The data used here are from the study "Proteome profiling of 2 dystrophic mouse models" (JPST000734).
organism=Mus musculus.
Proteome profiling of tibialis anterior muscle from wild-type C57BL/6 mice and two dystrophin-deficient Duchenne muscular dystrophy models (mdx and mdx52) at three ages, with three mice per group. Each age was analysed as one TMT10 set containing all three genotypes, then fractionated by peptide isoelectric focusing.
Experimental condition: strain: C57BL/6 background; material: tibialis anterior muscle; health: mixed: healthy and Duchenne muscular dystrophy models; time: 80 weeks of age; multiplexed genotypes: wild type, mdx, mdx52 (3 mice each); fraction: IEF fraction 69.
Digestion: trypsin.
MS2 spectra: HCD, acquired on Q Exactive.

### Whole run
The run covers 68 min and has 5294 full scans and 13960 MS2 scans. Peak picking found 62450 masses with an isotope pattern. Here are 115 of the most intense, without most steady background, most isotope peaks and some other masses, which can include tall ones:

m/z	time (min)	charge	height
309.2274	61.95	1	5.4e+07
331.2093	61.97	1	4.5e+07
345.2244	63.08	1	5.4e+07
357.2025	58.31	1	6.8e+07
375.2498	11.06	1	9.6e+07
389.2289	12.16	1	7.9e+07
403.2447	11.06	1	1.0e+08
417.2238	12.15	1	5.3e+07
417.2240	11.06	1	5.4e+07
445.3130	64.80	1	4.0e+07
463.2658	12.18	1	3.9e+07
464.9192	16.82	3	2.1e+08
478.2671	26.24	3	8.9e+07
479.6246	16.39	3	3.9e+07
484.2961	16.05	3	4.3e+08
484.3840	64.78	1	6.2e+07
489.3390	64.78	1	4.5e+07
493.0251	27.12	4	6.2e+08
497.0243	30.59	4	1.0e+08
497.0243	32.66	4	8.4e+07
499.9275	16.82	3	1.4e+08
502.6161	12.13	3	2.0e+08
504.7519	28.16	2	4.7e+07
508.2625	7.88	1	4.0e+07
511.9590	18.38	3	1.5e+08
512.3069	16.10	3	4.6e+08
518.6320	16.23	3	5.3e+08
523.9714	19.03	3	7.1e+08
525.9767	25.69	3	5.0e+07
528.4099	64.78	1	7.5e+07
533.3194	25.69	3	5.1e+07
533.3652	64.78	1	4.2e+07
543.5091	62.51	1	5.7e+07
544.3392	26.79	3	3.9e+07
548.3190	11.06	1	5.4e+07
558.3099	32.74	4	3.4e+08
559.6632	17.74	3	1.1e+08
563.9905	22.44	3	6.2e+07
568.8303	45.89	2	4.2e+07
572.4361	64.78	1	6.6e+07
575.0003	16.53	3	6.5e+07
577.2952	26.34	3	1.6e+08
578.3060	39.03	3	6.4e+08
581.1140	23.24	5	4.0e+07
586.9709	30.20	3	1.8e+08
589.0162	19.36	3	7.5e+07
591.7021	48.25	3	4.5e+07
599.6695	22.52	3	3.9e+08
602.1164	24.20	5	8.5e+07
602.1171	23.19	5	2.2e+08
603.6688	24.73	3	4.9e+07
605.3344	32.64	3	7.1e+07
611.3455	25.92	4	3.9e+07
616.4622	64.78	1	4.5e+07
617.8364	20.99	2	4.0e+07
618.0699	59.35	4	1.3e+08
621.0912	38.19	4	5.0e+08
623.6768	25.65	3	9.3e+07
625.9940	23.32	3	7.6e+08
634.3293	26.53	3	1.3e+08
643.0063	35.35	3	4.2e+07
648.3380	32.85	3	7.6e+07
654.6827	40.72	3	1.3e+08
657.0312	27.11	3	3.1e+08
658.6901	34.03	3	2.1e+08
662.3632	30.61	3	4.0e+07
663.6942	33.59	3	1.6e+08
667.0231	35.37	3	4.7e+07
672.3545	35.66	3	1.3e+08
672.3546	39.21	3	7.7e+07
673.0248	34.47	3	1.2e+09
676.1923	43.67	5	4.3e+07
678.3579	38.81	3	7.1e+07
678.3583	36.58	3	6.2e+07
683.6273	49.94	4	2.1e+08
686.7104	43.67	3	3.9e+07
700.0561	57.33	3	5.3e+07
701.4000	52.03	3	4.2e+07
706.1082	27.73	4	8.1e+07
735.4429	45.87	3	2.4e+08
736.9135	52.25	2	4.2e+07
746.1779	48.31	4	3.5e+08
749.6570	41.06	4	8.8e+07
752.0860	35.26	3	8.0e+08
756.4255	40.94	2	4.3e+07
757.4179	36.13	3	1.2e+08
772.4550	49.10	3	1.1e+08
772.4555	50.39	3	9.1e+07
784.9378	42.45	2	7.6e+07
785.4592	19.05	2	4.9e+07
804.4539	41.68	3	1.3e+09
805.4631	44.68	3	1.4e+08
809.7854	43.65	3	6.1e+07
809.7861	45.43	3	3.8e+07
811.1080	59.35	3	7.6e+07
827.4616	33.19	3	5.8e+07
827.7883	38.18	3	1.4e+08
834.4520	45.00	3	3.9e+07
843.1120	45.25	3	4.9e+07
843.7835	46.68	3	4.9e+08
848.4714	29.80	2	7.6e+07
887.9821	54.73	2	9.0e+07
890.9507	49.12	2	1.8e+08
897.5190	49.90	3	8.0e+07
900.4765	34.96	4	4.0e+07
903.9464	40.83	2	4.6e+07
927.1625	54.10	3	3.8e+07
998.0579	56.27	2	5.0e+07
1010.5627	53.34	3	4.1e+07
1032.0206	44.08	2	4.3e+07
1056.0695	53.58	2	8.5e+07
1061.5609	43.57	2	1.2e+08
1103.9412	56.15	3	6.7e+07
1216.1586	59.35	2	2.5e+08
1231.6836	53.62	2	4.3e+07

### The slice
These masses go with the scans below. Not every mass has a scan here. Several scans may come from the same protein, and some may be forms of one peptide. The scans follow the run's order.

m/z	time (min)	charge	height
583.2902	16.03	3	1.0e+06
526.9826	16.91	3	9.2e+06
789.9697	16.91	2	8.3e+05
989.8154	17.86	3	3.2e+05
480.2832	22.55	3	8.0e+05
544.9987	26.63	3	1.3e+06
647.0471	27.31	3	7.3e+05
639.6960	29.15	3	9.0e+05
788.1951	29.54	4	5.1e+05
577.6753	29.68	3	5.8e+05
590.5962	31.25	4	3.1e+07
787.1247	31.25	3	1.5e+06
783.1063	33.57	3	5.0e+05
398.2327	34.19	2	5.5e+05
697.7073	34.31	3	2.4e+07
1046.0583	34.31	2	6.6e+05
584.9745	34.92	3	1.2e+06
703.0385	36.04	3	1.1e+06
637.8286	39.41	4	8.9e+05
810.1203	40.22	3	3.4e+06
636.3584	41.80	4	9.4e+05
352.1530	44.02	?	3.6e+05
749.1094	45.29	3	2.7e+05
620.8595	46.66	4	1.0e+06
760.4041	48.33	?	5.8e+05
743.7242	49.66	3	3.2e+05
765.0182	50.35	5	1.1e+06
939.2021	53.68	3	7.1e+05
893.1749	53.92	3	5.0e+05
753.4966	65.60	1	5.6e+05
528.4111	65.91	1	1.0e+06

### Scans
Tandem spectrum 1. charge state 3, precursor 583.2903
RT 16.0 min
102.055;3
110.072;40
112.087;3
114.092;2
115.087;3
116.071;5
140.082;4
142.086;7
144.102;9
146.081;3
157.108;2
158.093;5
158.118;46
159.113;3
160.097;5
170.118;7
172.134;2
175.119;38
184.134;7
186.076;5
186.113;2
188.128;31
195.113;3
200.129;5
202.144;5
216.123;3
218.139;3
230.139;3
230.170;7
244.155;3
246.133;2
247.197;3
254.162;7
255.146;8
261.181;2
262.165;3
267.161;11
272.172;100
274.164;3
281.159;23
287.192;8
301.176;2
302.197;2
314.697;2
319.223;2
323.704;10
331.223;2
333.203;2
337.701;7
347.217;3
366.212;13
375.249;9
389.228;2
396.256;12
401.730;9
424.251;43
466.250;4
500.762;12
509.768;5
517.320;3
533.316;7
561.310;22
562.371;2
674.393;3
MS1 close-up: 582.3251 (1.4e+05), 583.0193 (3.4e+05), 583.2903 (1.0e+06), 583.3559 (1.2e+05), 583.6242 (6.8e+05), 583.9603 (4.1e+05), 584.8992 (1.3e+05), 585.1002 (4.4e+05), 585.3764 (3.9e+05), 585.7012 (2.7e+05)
Possible identities: {"[TMT6plex]-GHHIGAQ[Deamidated]SVEDDPR": "98%"}
From: Nebulin (Neb, A0A571BF58)
Assignments:
272.17 → y2
424.25 → b2
110.07 → immonium H
175.12 → y1
281.16 → b3++
561.31 → b3
366.21 → b5++
500.76 → b8-H2O++
396.26 → a2
401.73 → b6++
287.19 → b1
255.15 → y2-NH3
533.32 → a3
337.70 → b4++
254.16 → y2-H2O
230.17 → whole tag
158.09 → y1-NH3
509.77 → b8++
466.25 → b7++
674.39 → b4
112.09 → immonium R-NH3
102.06 → immonium E
157.11 → y1-H2O

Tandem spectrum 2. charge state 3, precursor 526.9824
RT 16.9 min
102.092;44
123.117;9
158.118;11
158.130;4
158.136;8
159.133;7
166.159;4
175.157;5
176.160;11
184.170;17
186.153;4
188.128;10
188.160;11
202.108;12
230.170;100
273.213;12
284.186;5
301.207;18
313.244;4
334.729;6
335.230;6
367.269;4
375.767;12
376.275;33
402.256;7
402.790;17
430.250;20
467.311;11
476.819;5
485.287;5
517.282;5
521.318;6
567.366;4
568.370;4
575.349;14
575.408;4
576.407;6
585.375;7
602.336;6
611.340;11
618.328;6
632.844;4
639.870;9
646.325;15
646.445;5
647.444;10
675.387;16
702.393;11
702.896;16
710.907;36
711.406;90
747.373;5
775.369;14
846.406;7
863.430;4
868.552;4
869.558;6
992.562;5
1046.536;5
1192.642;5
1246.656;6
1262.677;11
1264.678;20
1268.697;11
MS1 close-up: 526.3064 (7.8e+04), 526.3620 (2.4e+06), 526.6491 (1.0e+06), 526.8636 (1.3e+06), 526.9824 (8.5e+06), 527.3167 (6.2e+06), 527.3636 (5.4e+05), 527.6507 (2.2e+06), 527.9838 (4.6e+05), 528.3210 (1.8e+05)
Possible identities: {"[TMT6plex]-AESEEAK[TMT6plex]K[TMT6plex]": "99%"}
From: Alpha-1-antitrypsin 1-1 (Serpina1a, P07758) (or a close relative)
Assignments:
230.17 → whole tag
376.28 → y1
430.25 → b2
301.21 → b1
402.79 → y3++
646.33 → b4
775.37 → b5
575.35 → y6++
273.21 → a1
467.31 → y4++
639.87 → y7++
402.26 → a2
846.41 → b6
618.33 → a4
602.34 → b7++
517.28 → b3
747.37 → a5
367.27 → y2++

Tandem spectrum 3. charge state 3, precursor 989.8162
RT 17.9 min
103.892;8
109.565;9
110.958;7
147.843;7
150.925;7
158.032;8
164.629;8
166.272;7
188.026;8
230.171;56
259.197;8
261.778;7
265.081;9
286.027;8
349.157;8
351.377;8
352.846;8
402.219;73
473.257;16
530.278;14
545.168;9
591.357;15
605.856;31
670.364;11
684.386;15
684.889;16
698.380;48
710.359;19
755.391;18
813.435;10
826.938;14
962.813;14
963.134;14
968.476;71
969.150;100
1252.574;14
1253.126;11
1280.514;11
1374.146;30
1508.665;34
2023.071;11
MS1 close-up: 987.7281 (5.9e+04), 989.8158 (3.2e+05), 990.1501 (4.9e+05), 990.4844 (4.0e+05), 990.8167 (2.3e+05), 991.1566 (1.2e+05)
Possible identities: {"[TMT6plex]-GDAGPAGPK[TMT6plex]GEP[Oxidation]GSP[Oxidation]GENGAP[Oxidation]GQM[Oxidation]GPR": "30%", "none of these": "70%"}
From: Collagen alpha-1(I) chain (Col1a1, P11087), if the peptide is right
Assignments:
402.22 → b2
968.48 → parent-CH4SO+++
230.17 → whole tag
710.36 → y7-CH4SO
755.39 → b7
473.26 → b3
530.28 → b4
826.94 → b14++
259.20 → a1

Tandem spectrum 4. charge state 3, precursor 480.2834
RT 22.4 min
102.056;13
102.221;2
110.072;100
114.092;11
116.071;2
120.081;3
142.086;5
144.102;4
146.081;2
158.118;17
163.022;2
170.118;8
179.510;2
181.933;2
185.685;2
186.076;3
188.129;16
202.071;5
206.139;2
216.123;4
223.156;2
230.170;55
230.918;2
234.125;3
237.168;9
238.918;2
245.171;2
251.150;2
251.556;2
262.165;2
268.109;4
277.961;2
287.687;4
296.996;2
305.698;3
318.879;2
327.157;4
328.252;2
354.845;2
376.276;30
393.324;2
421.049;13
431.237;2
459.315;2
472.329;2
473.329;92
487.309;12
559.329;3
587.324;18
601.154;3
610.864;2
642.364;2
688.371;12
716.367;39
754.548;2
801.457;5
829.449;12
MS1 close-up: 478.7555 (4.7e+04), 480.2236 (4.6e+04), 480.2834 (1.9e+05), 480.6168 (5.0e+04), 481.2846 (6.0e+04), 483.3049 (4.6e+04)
Possible identities: {"[TMT6plex]-EK[Succinyl]ELHPK[TMT6plex]": "90%"}
From: NADH dehydrogenase [ubiquinone] flavoprotein 3, mitochondrial (Ndufv3, Q8BK30)
Assignments:
110.07 → immonium H
473.33 → y2
230.17 → whole tag
716.37 → b3
376.28 → y1
587.32 → b2
102.06 → immonium E
688.37 → a3
829.45 → b4
237.17 → y2++
801.46 → a4
559.33 → a2
305.70 → y3++
251.15 → int(LH)
223.16 → int(LH-CO)

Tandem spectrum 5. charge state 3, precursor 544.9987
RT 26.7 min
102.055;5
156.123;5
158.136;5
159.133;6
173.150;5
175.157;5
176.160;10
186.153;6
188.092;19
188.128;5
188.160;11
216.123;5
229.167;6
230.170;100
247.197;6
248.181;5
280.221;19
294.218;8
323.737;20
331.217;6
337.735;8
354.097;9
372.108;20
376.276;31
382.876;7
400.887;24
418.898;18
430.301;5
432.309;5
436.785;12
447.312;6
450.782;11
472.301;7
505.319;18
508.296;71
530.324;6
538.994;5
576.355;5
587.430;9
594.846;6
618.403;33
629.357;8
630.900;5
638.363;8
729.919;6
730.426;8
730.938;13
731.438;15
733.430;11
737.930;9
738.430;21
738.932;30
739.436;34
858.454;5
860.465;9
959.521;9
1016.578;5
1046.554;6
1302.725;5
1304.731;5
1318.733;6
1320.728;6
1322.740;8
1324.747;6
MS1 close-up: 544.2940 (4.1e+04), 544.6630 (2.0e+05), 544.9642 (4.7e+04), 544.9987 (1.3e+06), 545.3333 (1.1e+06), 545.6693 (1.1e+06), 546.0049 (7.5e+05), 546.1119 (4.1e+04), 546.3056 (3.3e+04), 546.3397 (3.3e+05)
Possible identities: {"[TMT6plex]-K[TMT6plex]SPEDLEK[TMT6plex]": "99%"}
From: Glucose-6-phosphate isomerase (Gpi, P06745)
Assignments:
230.17 → whole tag
508.30 → b5++
618.40 → y3
376.28 → y1
505.32 → y2
733.43 → y4
450.78 → b4++
959.52 → y6
587.43 → b1
629.36 → b7++
337.74 → b2++
294.22 → b1++
1046.55 → y7
538.99 → parent-H2O+++
102.06 → immonium E

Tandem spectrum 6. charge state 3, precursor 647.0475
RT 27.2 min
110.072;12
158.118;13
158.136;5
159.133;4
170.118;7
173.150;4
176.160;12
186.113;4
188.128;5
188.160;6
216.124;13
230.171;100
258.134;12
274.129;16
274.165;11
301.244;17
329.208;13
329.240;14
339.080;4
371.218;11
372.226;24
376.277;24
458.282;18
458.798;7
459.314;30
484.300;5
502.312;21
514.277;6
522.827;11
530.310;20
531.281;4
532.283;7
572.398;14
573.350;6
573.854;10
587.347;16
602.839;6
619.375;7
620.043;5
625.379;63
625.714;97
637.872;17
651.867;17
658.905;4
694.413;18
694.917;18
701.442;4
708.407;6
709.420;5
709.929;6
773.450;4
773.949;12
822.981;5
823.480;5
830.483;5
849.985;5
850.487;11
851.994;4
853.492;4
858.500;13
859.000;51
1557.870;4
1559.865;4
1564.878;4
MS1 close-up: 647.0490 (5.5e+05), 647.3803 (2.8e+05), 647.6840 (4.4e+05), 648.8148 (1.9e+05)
Possible identities: {"[TMT6plex]-VETK[TMT6plex]QEEIM[Oxidation]K[TMT6plex] via the M+1 peak": "90%"}
From: Caveolae-associated protein 4 (Cavin4, A2AMM0)
Assignments:
230.17 → whole tag
625.71 → parent-CH4SO+++ isotope
625.38 → parent-CH4SO+++
459.31 → y2-CH4SO
376.28 → y1
458.28 → b2
301.24 → a1
651.87 → b7++
587.35 → b6++
572.40 → y3-CH4SO
329.24 → b1
522.83 → b5++
458.80 → b4++
619.38 → y3-NH3
708.41 → b8++
830.48 → y5-CH4SO
701.44 → y4-CH4SO

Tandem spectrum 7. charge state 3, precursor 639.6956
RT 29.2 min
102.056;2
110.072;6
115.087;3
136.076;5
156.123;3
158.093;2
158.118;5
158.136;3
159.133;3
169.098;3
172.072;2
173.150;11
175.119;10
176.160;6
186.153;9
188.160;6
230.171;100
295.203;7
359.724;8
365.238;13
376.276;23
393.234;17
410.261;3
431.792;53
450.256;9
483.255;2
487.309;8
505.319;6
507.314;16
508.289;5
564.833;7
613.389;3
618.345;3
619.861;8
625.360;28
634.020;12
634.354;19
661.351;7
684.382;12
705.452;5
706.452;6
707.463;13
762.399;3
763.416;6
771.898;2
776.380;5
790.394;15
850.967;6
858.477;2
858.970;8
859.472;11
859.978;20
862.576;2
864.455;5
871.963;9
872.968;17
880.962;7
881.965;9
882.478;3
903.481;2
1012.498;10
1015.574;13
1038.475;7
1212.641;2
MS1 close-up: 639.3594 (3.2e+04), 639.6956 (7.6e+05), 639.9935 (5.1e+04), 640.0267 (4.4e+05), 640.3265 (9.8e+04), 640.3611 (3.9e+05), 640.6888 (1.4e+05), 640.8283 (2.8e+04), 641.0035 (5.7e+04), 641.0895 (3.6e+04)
Possible identities: {"[TMT6plex]-YREN[Deamidated]FDK[TMT6plex]EK[TMT6plex]": "90%"}
From: Nebulin (Neb, A0A571BF58)
Assignments:
230.17 → whole tag
431.79 → y3++
376.28 → y1
634.35 → parent-NH3+++ isotope
393.23 → b1
365.24 → a1
634.02 → parent-NH3+++
487.31 → y2-H2O
1038.48 → b6-NH3
661.35 → b3-NH3
505.32 → y2
136.08 → immonium Y
776.38 → b4-NH3
762.40 → b8-H2O++
862.58 → y3
102.06 → immonium E

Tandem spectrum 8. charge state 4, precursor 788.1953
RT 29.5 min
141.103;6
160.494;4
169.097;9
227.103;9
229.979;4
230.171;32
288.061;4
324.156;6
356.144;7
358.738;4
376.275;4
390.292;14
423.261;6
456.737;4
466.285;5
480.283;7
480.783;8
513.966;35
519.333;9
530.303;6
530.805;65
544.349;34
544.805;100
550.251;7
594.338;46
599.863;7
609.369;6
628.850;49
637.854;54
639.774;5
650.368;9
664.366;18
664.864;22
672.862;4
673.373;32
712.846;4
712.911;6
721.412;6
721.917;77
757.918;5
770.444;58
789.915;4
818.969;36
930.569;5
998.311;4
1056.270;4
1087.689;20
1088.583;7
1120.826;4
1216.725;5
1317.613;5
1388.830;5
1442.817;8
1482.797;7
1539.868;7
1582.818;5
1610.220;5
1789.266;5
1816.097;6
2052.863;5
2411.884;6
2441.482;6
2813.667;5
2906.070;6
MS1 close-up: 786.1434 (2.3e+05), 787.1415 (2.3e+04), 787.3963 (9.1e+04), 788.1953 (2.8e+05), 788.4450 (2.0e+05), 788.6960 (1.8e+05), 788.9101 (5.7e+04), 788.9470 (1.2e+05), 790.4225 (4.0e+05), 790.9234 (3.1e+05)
Possible identities: {"[TMT6plex]-K[TMT6plex]EENEVSAPAPPPEEPNK[TMT6plex]E[Methyl]K[TMT6plex]": "90%"}
From: Myosin-binding protein C, slow-type (Mybpc1, Q6P6L5)
Assignments:
544.81 → b5++
721.92 → y8++
770.44 → y9++
637.85 → b7++
628.85 → b7-H2O++
594.34 → b6++
818.97 → y10++
513.97 → y9+++
544.35 → y5++
673.37 → b8++
230.17 → whole tag
664.86 → b8-NH3++
1087.69 → y5
664.37 → b8-H2O++
169.10 → int(AP)
227.10 → int(PE)
519.33 → y2
480.78 → b4++ isotope
480.28 → b4++
356.14 → int(PEE)
550.25 → int(PPPEE)
1539.87 → y9
599.86 → y6-H2O++
324.16 → int(PPE)
141.10 → int(AP-CO)
712.91 → y8-H2O++
423.26 → b3++
1216.73 → y6
376.28 → y1
358.74 → b2++

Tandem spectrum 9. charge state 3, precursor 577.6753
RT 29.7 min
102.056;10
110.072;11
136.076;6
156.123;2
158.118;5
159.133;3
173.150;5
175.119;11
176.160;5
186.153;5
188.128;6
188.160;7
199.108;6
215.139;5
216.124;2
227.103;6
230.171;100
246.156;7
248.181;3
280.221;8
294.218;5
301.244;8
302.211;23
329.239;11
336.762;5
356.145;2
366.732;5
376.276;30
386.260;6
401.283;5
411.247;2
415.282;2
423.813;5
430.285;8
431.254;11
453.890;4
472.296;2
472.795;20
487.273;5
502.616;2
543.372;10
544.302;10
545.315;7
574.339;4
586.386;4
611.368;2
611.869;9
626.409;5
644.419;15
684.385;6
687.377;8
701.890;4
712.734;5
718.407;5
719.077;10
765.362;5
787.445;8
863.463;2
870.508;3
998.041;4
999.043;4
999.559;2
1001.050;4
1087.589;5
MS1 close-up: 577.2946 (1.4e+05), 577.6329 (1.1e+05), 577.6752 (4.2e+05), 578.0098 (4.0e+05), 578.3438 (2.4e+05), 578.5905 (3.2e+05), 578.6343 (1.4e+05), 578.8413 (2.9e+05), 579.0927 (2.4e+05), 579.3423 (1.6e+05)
Possible identities: unknown

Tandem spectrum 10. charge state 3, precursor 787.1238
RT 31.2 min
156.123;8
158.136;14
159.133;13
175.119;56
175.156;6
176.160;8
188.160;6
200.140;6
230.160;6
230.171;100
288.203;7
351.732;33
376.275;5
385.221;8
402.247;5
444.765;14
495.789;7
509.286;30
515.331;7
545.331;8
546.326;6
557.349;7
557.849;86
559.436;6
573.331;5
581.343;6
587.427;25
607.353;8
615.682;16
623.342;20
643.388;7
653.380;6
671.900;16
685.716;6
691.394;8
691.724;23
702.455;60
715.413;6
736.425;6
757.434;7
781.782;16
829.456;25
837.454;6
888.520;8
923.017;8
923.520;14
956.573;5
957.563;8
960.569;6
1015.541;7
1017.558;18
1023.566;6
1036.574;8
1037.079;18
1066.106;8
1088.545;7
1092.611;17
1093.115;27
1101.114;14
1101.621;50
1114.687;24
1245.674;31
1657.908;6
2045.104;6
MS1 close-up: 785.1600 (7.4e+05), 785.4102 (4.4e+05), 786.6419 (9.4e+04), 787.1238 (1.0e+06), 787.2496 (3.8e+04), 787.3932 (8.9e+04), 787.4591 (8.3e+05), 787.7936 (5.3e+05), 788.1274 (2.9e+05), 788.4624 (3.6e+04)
Possible identities: {"[TMT6plex]-K[TMT6plex]DGEEIDK[TMT6plex]NQINIR": "99%"}
From: Myosin-binding protein C, slow-type (Mybpc1, Q6P6L5)
Assignments:
230.17 → whole tag
557.85 → y7++
702.46 → b2
175.12 → y1
351.73 → b2++
1245.67 → b7
509.29 → b5++
1093.12 → b13++
829.46 → y12++
587.43 → b1
1114.69 → y7
623.34 → b7++
1037.08 → b12++ isotope
1017.56 → b5
671.90 → y9++
923.52 → b10++ isotope
444.77 → b4++
923.02 → b10++
888.52 → b4
1036.57 → b12++
385.22 → y3-NH3
288.20 → y2
757.43 → y6
515.33 → y4
643.39 → y5
1657.91 → y12
736.43 → y10++
559.44 → a1
402.25 → y3

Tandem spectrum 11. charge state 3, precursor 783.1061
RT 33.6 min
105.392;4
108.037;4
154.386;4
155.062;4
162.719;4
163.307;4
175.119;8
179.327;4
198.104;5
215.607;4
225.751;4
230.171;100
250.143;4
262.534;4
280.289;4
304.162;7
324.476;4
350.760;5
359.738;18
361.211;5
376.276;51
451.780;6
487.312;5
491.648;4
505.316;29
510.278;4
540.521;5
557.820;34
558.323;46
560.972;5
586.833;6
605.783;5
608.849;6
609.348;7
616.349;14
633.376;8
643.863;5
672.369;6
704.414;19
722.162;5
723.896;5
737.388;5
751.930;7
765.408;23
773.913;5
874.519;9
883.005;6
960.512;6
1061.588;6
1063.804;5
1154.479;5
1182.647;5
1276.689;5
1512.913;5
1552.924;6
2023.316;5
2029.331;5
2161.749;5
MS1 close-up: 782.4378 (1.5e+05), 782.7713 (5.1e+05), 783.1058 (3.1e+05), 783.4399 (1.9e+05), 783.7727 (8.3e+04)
Possible identities: {"[TMT6plex]-MK[TMT6plex]PSPDTAGEGLAQEK[TMT6plex] via the M+1 peak": "99%"}
From: Cardiac-enriched FHL2-interacting protein (CEFIP, D3Z1D3)
Assignments:
230.17 → whole tag
376.28 → y1
558.32 → b6++ isotope
557.82 → b6++
505.32 → y2
765.41 → b11++
704.41 → y4
359.74 → b2++
616.35 → y3-NH3
874.52 → y6
633.38 → y3
672.37 → b9++
451.78 → b4++
643.86 → b8++
361.21 → b1
487.31 → y2-H2O

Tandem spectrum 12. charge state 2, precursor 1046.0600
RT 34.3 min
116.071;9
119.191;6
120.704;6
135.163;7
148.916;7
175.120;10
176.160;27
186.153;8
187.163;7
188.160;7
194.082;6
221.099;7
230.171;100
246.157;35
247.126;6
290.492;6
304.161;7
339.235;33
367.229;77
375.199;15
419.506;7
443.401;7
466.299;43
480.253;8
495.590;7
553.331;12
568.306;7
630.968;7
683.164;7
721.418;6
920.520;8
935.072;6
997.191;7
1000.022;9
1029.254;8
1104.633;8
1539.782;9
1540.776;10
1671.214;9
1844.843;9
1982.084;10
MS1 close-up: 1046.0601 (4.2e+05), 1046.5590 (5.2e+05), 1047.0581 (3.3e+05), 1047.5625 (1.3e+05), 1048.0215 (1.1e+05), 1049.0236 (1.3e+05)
Possible identities: {"[TMT6plex]-HVSPAGAAVGVPLSEDEAR": "90%"}
From: Bifunctional purine biosynthesis protein ATIC (Atic, Q9CWJ9)
Assignments:
230.17 → whole tag
367.23 → b1
466.30 → b2
246.16 → y2
339.24 → a1
375.20 → y3
553.33 → b3
175.12 → y1
920.52 → b8
721.42 → b5

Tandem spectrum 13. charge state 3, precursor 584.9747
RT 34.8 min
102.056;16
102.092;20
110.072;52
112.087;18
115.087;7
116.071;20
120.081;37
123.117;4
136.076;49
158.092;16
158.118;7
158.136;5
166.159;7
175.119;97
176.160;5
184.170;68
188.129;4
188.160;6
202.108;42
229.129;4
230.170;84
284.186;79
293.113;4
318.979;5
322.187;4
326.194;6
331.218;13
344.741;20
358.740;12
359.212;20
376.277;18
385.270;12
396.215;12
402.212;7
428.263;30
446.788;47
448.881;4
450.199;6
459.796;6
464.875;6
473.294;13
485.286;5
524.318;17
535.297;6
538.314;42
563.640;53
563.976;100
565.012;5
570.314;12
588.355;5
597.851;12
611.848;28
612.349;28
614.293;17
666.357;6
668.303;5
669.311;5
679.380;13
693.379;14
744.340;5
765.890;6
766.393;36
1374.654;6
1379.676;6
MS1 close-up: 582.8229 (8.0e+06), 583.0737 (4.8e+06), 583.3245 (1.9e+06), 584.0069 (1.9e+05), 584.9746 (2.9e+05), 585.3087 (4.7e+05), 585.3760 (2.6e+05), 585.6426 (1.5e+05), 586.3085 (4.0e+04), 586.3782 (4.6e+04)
Possible identities: {"[TMT6plex]-EK[TMT6plex]M[Oxidation]FEFYER": "95%"}
From: NADH dehydrogenase [ubiquinone] iron-sulfur protein 2, mitochondrial (Ndufs2, Q91WD5)
Assignments:
563.98 → parent-CH4SO+++ isotope
175.12 → y1
230.17 → whole tag
563.64 → parent-CH4SO+++
136.08 → immonium Y
120.08 → immonium F
359.21 → b1
112.09 → immonium R-NH3
614.29 → y4
102.06 → immonium E
158.09 → y1-NH3
331.22 → a1
570.31 → b5++
358.74 → b2++
450.20 → y3-NH3

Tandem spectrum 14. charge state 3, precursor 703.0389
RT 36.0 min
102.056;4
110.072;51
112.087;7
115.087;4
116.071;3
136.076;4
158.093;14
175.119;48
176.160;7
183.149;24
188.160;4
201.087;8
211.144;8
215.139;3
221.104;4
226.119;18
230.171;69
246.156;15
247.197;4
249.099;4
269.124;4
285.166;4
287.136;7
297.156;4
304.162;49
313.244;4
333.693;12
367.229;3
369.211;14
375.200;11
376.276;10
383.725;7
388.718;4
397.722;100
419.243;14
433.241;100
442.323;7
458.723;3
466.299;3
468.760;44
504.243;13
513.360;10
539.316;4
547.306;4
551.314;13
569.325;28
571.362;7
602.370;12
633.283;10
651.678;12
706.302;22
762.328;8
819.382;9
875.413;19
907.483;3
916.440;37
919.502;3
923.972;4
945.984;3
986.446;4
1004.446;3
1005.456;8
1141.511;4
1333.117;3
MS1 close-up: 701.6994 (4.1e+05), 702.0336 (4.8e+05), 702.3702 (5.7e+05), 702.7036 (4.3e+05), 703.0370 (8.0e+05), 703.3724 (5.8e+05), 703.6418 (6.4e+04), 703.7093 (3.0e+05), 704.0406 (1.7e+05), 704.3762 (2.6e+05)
Possible identities: unidentified

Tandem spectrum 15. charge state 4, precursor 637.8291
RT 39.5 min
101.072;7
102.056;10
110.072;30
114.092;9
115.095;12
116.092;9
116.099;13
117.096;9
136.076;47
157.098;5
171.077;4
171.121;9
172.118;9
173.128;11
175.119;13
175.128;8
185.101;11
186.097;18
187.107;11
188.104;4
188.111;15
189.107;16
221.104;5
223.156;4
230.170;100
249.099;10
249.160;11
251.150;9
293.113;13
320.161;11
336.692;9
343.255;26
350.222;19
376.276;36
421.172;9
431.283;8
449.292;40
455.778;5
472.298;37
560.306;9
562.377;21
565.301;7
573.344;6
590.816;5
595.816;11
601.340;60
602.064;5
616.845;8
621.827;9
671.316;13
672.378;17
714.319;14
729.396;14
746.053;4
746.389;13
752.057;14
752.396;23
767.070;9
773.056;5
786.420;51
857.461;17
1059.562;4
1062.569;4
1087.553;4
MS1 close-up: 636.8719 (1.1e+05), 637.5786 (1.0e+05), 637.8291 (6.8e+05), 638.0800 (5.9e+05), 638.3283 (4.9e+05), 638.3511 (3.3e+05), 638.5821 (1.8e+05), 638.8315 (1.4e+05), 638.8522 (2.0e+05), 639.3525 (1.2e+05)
Possible identities: not identified

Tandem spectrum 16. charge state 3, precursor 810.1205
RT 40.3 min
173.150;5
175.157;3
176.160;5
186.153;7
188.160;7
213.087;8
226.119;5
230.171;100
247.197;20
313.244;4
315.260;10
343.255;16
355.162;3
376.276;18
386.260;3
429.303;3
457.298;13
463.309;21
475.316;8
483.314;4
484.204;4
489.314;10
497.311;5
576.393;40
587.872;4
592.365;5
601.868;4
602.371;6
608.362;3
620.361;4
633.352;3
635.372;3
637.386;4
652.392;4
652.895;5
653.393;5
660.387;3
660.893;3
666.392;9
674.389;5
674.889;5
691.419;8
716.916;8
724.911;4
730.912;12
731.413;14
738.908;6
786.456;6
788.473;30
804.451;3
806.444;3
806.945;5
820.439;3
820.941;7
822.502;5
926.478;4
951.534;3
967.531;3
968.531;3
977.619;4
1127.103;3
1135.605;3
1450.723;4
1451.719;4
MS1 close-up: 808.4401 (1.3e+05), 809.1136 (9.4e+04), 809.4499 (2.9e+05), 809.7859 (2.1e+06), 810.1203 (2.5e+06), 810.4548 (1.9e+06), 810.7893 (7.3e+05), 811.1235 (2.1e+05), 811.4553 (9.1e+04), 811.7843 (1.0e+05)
Possible identities: not identified

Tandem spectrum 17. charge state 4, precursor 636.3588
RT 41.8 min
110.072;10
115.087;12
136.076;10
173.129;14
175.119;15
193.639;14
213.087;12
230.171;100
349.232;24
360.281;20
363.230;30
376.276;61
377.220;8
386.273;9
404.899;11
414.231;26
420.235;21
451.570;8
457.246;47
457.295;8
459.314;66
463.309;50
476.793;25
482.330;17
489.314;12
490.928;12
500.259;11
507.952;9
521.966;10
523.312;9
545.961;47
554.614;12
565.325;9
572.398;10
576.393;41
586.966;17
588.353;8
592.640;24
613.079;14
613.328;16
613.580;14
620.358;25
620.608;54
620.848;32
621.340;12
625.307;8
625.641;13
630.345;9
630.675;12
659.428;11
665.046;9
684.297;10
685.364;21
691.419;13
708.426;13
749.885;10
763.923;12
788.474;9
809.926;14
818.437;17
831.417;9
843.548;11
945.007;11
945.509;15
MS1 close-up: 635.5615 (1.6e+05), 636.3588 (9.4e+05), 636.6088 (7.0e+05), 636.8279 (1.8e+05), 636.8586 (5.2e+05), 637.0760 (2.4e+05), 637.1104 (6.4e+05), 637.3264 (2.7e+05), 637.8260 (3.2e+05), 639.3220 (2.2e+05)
Possible identities: {"[TMT6plex]-RLPELNPAERDDLASIM[Oxidation]K[TMT6plex]": "90%"}
From: Galactose-1-phosphate uridylyltransferase (Galt, Q03249)
Assignments:
230.17 → whole tag
459.31 → y2-CH4SO
376.28 → y1
620.61 → parent-CH4SO++++ isotope
545.96 → b12+++
363.23 → b4++
476.79 → b6++
620.36 → parent-CH4SO++++
482.33 → b2-NH3
818.44 → b12++
945.51 → b15-NH3++
193.64 → b1++
809.93 → b12-NH3++
708.43 → b4-NH3
843.55 → y6-CH4SO
659.43 → y4-CH4SO
945.01 → b15-H2O++
572.40 → y3-CH4SO
684.30 → int(PAERDD)
523.31 → y2
386.27 → b1

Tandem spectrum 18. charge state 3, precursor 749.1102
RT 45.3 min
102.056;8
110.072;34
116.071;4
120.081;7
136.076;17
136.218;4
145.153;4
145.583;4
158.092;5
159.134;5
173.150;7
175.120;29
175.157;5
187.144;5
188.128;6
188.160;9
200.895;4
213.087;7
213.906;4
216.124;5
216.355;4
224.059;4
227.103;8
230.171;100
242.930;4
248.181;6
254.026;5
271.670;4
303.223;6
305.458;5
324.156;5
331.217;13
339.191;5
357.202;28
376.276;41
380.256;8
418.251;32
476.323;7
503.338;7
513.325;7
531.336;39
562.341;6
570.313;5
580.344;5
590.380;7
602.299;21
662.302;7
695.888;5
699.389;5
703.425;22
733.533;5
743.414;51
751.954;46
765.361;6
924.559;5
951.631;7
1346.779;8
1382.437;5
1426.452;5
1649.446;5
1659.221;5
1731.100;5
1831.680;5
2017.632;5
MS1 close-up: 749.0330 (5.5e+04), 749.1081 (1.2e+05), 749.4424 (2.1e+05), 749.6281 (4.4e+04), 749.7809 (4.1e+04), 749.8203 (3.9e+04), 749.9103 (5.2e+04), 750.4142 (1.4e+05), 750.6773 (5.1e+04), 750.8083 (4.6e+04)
Possible identities: {"[TMT6plex]-TSLPDPPEVEFAK[TMT6plex]K[TMT6plex]": "99%"}
From: Nebulin (Neb, A0A571BF58)
Assignments:
230.17 → whole tag
743.41 → b5
751.95 → y9++
376.28 → y1
531.34 → b3
418.25 → b2
703.43 → y8++
331.22 → b1
102.06 → immonium E
590.38 → y6++
120.08 → immonium F
513.33 → b3-H2O
503.34 → a3
951.63 → y4
476.32 → y4++
303.22 → a1
733.53 → y2
324.16 → int(PPE)

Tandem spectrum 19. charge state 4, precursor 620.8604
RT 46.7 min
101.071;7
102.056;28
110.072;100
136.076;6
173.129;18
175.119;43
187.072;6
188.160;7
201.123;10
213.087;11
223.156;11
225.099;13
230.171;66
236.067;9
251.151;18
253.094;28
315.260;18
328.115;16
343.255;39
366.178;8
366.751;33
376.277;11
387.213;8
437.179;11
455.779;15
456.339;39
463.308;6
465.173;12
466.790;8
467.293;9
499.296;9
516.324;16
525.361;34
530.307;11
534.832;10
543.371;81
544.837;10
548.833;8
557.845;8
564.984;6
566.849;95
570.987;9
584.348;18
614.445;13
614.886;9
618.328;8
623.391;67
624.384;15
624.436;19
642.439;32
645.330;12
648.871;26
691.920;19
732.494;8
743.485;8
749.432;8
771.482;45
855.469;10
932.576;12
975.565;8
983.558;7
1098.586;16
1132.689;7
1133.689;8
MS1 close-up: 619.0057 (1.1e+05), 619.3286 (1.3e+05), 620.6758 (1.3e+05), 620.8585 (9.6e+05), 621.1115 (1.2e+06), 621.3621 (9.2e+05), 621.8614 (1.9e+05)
Possible identities: {"[TMT6plex]-LLSVEPDDHLTVAESLK[TMT6plex]R": "99%"}
From: RCC1 and BTB domain-containing protein 2 (Rcbtb2, Q99LJ7)
Assignments:
110.07 → immonium H
566.85 → y8++
543.37 → b3
623.39 → y9++
230.17 → whole tag
771.48 → b5
175.12 → y1
343.26 → b1
456.34 → b2
525.36 → b3-H2O
366.75 → y4++
642.44 → b4
102.06 → immonium E
253.09 → int(DH)
691.92 → y10++
315.26 → a1
173.13 → int(LS-CO)
251.15 → int(HL)
328.12 → int(PDD)
516.32 → y7++
1098.59 → b8
225.10 → int(DH-CO)
614.45 → a4
932.58 → y6
465.17 → int(PDDH)
223.16 → int(HL-CO)
213.09 → int(PD)
201.12 → int(LS)
855.47 → y13++
467.29 → y6++ isotope
1133.69 → y8 isotope
618.33 → b9++
743.49 → a5
749.43 → y11++
466.79 → y6++
557.85 → y8-H2O++
732.49 → y4
366.18 → int(DHL)
1132.69 → y8
983.56 → b7

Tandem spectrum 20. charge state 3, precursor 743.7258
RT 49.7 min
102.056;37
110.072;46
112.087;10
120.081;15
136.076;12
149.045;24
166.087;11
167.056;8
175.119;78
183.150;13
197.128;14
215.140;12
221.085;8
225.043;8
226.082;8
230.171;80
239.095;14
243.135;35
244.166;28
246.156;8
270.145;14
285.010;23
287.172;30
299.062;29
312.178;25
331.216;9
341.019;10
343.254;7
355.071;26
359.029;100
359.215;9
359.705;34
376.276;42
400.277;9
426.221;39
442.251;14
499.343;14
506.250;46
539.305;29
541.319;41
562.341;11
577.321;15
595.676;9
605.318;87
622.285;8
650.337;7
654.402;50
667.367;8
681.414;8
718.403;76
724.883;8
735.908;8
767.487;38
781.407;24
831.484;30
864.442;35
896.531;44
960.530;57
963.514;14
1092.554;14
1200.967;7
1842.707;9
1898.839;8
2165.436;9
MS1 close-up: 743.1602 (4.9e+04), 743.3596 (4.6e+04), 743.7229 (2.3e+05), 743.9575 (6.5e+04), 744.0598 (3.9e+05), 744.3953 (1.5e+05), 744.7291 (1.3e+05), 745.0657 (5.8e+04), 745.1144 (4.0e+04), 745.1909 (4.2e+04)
Possible identities: {"[TMT6plex]-EM[Oxidation]VLLEIEVM[Oxidation]NQLNHR": "99%"}
From: Myosin light chain kinase 2, skeletal/cardiac muscle (Mylk2, Q8VCR8)
Assignments:
605.32 → b3
230.17 → whole tag
175.12 → y1
718.40 → b4
960.53 → b6
654.40 → b4-CH4SO
110.07 → immonium H
506.25 → b2
896.53 → b6-CH4SO
541.32 → b3-CH4SO
426.22 → y3
767.49 → b5-CH4SO
102.06 → immonium E
864.44 → y7-CH4SO
831.48 → b5
539.31 → y4
312.18 → y2
781.41 → y6
577.32 → a3
1092.55 → y9-CH4SO
963.51 → y8-CH4SO
442.25 → b2-CH4SO
112.09 → immonium R-NH3
359.22 → b1
331.22 → a1
667.37 → y5
650.34 → y5-NH3

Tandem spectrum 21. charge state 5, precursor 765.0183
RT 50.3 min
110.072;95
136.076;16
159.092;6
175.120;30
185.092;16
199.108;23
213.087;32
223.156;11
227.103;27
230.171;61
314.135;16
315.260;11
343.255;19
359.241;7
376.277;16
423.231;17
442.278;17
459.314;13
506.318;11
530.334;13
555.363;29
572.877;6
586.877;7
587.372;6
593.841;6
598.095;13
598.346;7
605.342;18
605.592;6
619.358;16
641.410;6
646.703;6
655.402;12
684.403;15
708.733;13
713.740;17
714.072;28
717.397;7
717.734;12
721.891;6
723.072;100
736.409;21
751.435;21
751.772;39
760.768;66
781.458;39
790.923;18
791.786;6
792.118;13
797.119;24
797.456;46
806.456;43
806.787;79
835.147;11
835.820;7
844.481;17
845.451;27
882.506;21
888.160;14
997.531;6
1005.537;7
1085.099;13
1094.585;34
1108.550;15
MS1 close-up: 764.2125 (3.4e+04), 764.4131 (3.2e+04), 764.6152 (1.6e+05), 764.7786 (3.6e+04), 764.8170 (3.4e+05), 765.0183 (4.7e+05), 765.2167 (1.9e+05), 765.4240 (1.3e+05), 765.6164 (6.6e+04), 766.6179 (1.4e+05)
Possible identities: {"[TMT6plex]-LYTEAWDK[TMT6plex]DK[TMT6plex]TQIHIMPDTPEIM[Oxidation]LAR via the M+2 peak": "98%"}
From: Nebulin (Neb, A0A571BF58)
Assignments:
723.07 → b12+++
110.07 → immonium H
806.79 → b14+++ isotope
760.77 → b13+++
230.17 → whole tag
806.46 → b14+++
781.46 → y7-CH4SO
1094.59 → y10-CH4SO
175.12 → y1
555.36 → y5-CH4SO
845.45 → y7
736.41 → b4
882.51 → y8-CH4SO
343.26 → b1
790.92 → b9++
423.23 → y7++
442.28 → y4-CH4SO
314.14 → int(PDT)
136.08 → immonium Y
619.36 → y5
684.40 → y6-CH4SO
1108.55 → b7
315.26 → a1
506.32 → b2
359.24 → y3
159.09 → immonium W
646.70 → b10+++
997.53 → y9-CH4SO
587.37 → int(K[TMT6plex]TQ)

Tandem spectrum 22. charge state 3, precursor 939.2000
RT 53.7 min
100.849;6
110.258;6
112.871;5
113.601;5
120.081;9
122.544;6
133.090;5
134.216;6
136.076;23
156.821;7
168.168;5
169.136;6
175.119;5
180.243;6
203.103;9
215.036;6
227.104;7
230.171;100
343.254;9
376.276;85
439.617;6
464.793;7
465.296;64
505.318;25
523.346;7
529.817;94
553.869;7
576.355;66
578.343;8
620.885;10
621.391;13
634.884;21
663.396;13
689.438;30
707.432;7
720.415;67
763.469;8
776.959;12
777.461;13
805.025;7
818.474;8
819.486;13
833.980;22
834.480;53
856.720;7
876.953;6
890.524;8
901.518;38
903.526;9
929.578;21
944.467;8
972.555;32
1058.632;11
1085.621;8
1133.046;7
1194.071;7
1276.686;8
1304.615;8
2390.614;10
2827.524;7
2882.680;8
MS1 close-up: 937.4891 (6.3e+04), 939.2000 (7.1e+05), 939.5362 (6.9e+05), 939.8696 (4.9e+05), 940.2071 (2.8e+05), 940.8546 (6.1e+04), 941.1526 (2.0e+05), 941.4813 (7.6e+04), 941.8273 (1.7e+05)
Possible identities: no confident match

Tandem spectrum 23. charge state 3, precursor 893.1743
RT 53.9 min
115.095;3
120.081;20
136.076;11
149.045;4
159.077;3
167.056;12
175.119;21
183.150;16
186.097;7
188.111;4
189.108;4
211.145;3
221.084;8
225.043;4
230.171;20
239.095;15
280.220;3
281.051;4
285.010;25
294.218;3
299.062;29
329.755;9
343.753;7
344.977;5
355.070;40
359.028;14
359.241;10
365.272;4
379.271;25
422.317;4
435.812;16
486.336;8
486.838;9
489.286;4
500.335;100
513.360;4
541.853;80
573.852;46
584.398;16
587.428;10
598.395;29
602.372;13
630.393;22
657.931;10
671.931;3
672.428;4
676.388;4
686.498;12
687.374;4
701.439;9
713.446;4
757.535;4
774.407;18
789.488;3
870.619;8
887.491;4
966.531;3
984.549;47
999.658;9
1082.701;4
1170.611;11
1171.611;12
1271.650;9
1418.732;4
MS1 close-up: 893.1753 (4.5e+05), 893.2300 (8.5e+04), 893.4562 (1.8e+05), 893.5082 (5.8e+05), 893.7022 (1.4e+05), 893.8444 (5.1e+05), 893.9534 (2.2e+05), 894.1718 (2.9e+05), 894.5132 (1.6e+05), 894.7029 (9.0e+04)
Possible identities: {"[TMT6plex]-K[TMT6plex]VALEM[Oxidation]LFTGEPISAQEALR": "99%"}
From: Enoyl-CoA hydratase domain-containing protein 3, mitochondrial (Echdc3, Q9D7J9)
Assignments:
500.34 → b5++
984.55 → y9
573.85 → b6++
379.27 → b3++
630.39 → b7++
175.12 → y1
230.17 → whole tag
120.08 → immonium F
774.41 → y7
183.15 → int(PI-CO)
435.81 → b4++
686.50 → b2
1171.61 → y11 isotope
1170.61 → y11
359.24 → y3
587.43 → b1
999.66 → b5
1271.65 → y12
870.62 → b4
343.75 → b2++
1418.73 → y13
1082.70 → b6-CH4SO
757.54 → b3
887.49 → y8
687.37 → y6
211.15 → int(PI)
159.08 → int(TG)
294.22 → b1++
966.53 → y9-H2O

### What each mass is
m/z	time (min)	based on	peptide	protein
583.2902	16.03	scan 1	[TMT6plex]-GHHIGAQ[Deamidated]SVEDDPR	Neb
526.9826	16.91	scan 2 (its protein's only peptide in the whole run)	[TMT6plex]-AESEEAK[TMT6plex]K[TMT6plex]	Serpina1a (or a close relative) (rests on one peptide)
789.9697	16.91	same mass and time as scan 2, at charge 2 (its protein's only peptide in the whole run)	[TMT6plex]-AESEEAK[TMT6plex]K[TMT6plex]	Serpina1a (or a close relative) (rests on one peptide)
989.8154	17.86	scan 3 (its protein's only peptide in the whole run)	[TMT6plex]-GDAGPAGPK[TMT6plex]GEP[Oxidation]GSP[Oxidation]GENGAP[Oxidation]GQM[Oxidation]GPR (only a guess)	Col1a1, if the peptide is right (rests on one peptide)
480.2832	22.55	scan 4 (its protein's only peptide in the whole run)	[TMT6plex]-EK[Succinyl]ELHPK[TMT6plex]	Ndufv3 (rests on one peptide)
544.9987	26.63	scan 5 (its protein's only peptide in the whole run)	[TMT6plex]-K[TMT6plex]SPEDLEK[TMT6plex]	Gpi (rests on one peptide)
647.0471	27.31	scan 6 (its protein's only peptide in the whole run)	[TMT6plex]-VETK[TMT6plex]QEEIM[Oxidation]K[TMT6plex] via the M+1 peak	Cavin4 (rests on one peptide)
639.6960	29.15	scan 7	[TMT6plex]-YREN[Deamidated]FDK[TMT6plex]EK[TMT6plex]	Neb
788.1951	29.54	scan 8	[TMT6plex]-K[TMT6plex]EENEVSAPAPPPEEPNK[TMT6plex]E[Methyl]K[TMT6plex]	Mybpc1
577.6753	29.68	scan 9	no label	-
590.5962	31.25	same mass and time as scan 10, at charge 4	[TMT6plex]-K[TMT6plex]DGEEIDK[TMT6plex]NQINIR	Mybpc1
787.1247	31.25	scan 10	[TMT6plex]-K[TMT6plex]DGEEIDK[TMT6plex]NQINIR	Mybpc1
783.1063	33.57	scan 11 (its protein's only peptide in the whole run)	[TMT6plex]-MK[TMT6plex]PSPDTAGEGLAQEK[TMT6plex] via the M+1 peak	CEFIP (rests on one peptide)
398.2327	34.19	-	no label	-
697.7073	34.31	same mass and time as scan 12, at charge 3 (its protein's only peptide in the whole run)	[TMT6plex]-HVSPAGAAVGVPLSEDEAR	Atic (rests on one peptide)
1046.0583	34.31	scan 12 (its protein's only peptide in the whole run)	[TMT6plex]-HVSPAGAAVGVPLSEDEAR	Atic (rests on one peptide)
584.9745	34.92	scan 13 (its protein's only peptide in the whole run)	[TMT6plex]-EK[TMT6plex]M[Oxidation]FEFYER	Ndufs2 (rests on one peptide)
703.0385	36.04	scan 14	no label	-
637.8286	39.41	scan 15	no label	-
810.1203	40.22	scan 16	no label	-
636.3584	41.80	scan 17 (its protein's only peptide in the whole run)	[TMT6plex]-RLPELNPAERDDLASIM[Oxidation]K[TMT6plex]	Galt (rests on one peptide)
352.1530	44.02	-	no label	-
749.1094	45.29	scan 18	[TMT6plex]-TSLPDPPEVEFAK[TMT6plex]K[TMT6plex]	Neb
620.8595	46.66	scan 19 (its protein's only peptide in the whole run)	[TMT6plex]-LLSVEPDDHLTVAESLK[TMT6plex]R	Rcbtb2 (rests on one peptide)
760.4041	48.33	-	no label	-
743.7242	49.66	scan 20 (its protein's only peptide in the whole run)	[TMT6plex]-EM[Oxidation]VLLEIEVM[Oxidation]NQLNHR	Mylk2 (rests on one peptide)
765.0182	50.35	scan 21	[TMT6plex]-LYTEAWDK[TMT6plex]DK[TMT6plex]TQIHIMPDTPEIM[Oxidation]LAR via the M+2 peak	Neb
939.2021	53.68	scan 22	no label	-
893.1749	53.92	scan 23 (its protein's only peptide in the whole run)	[TMT6plex]-K[TMT6plex]VALEM[Oxidation]LFTGEPISAQEALR	Echdc3 (rests on one peptide)
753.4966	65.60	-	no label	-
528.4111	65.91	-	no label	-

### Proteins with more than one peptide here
- Scans 1, 7, 18 and 21: 4 peptides of Nebulin (Neb, A0A571BF58). These scans cover residues 249-262, 2960-2985, 4013-4026 and 6554-6562 of its 7523 residues.
- Scans 8 and 10: 2 peptides of Myosin-binding protein C, slow-type (Mybpc1, Q6P6L5). These scans cover residues 7-26 and 858-871 of its 1124 residues.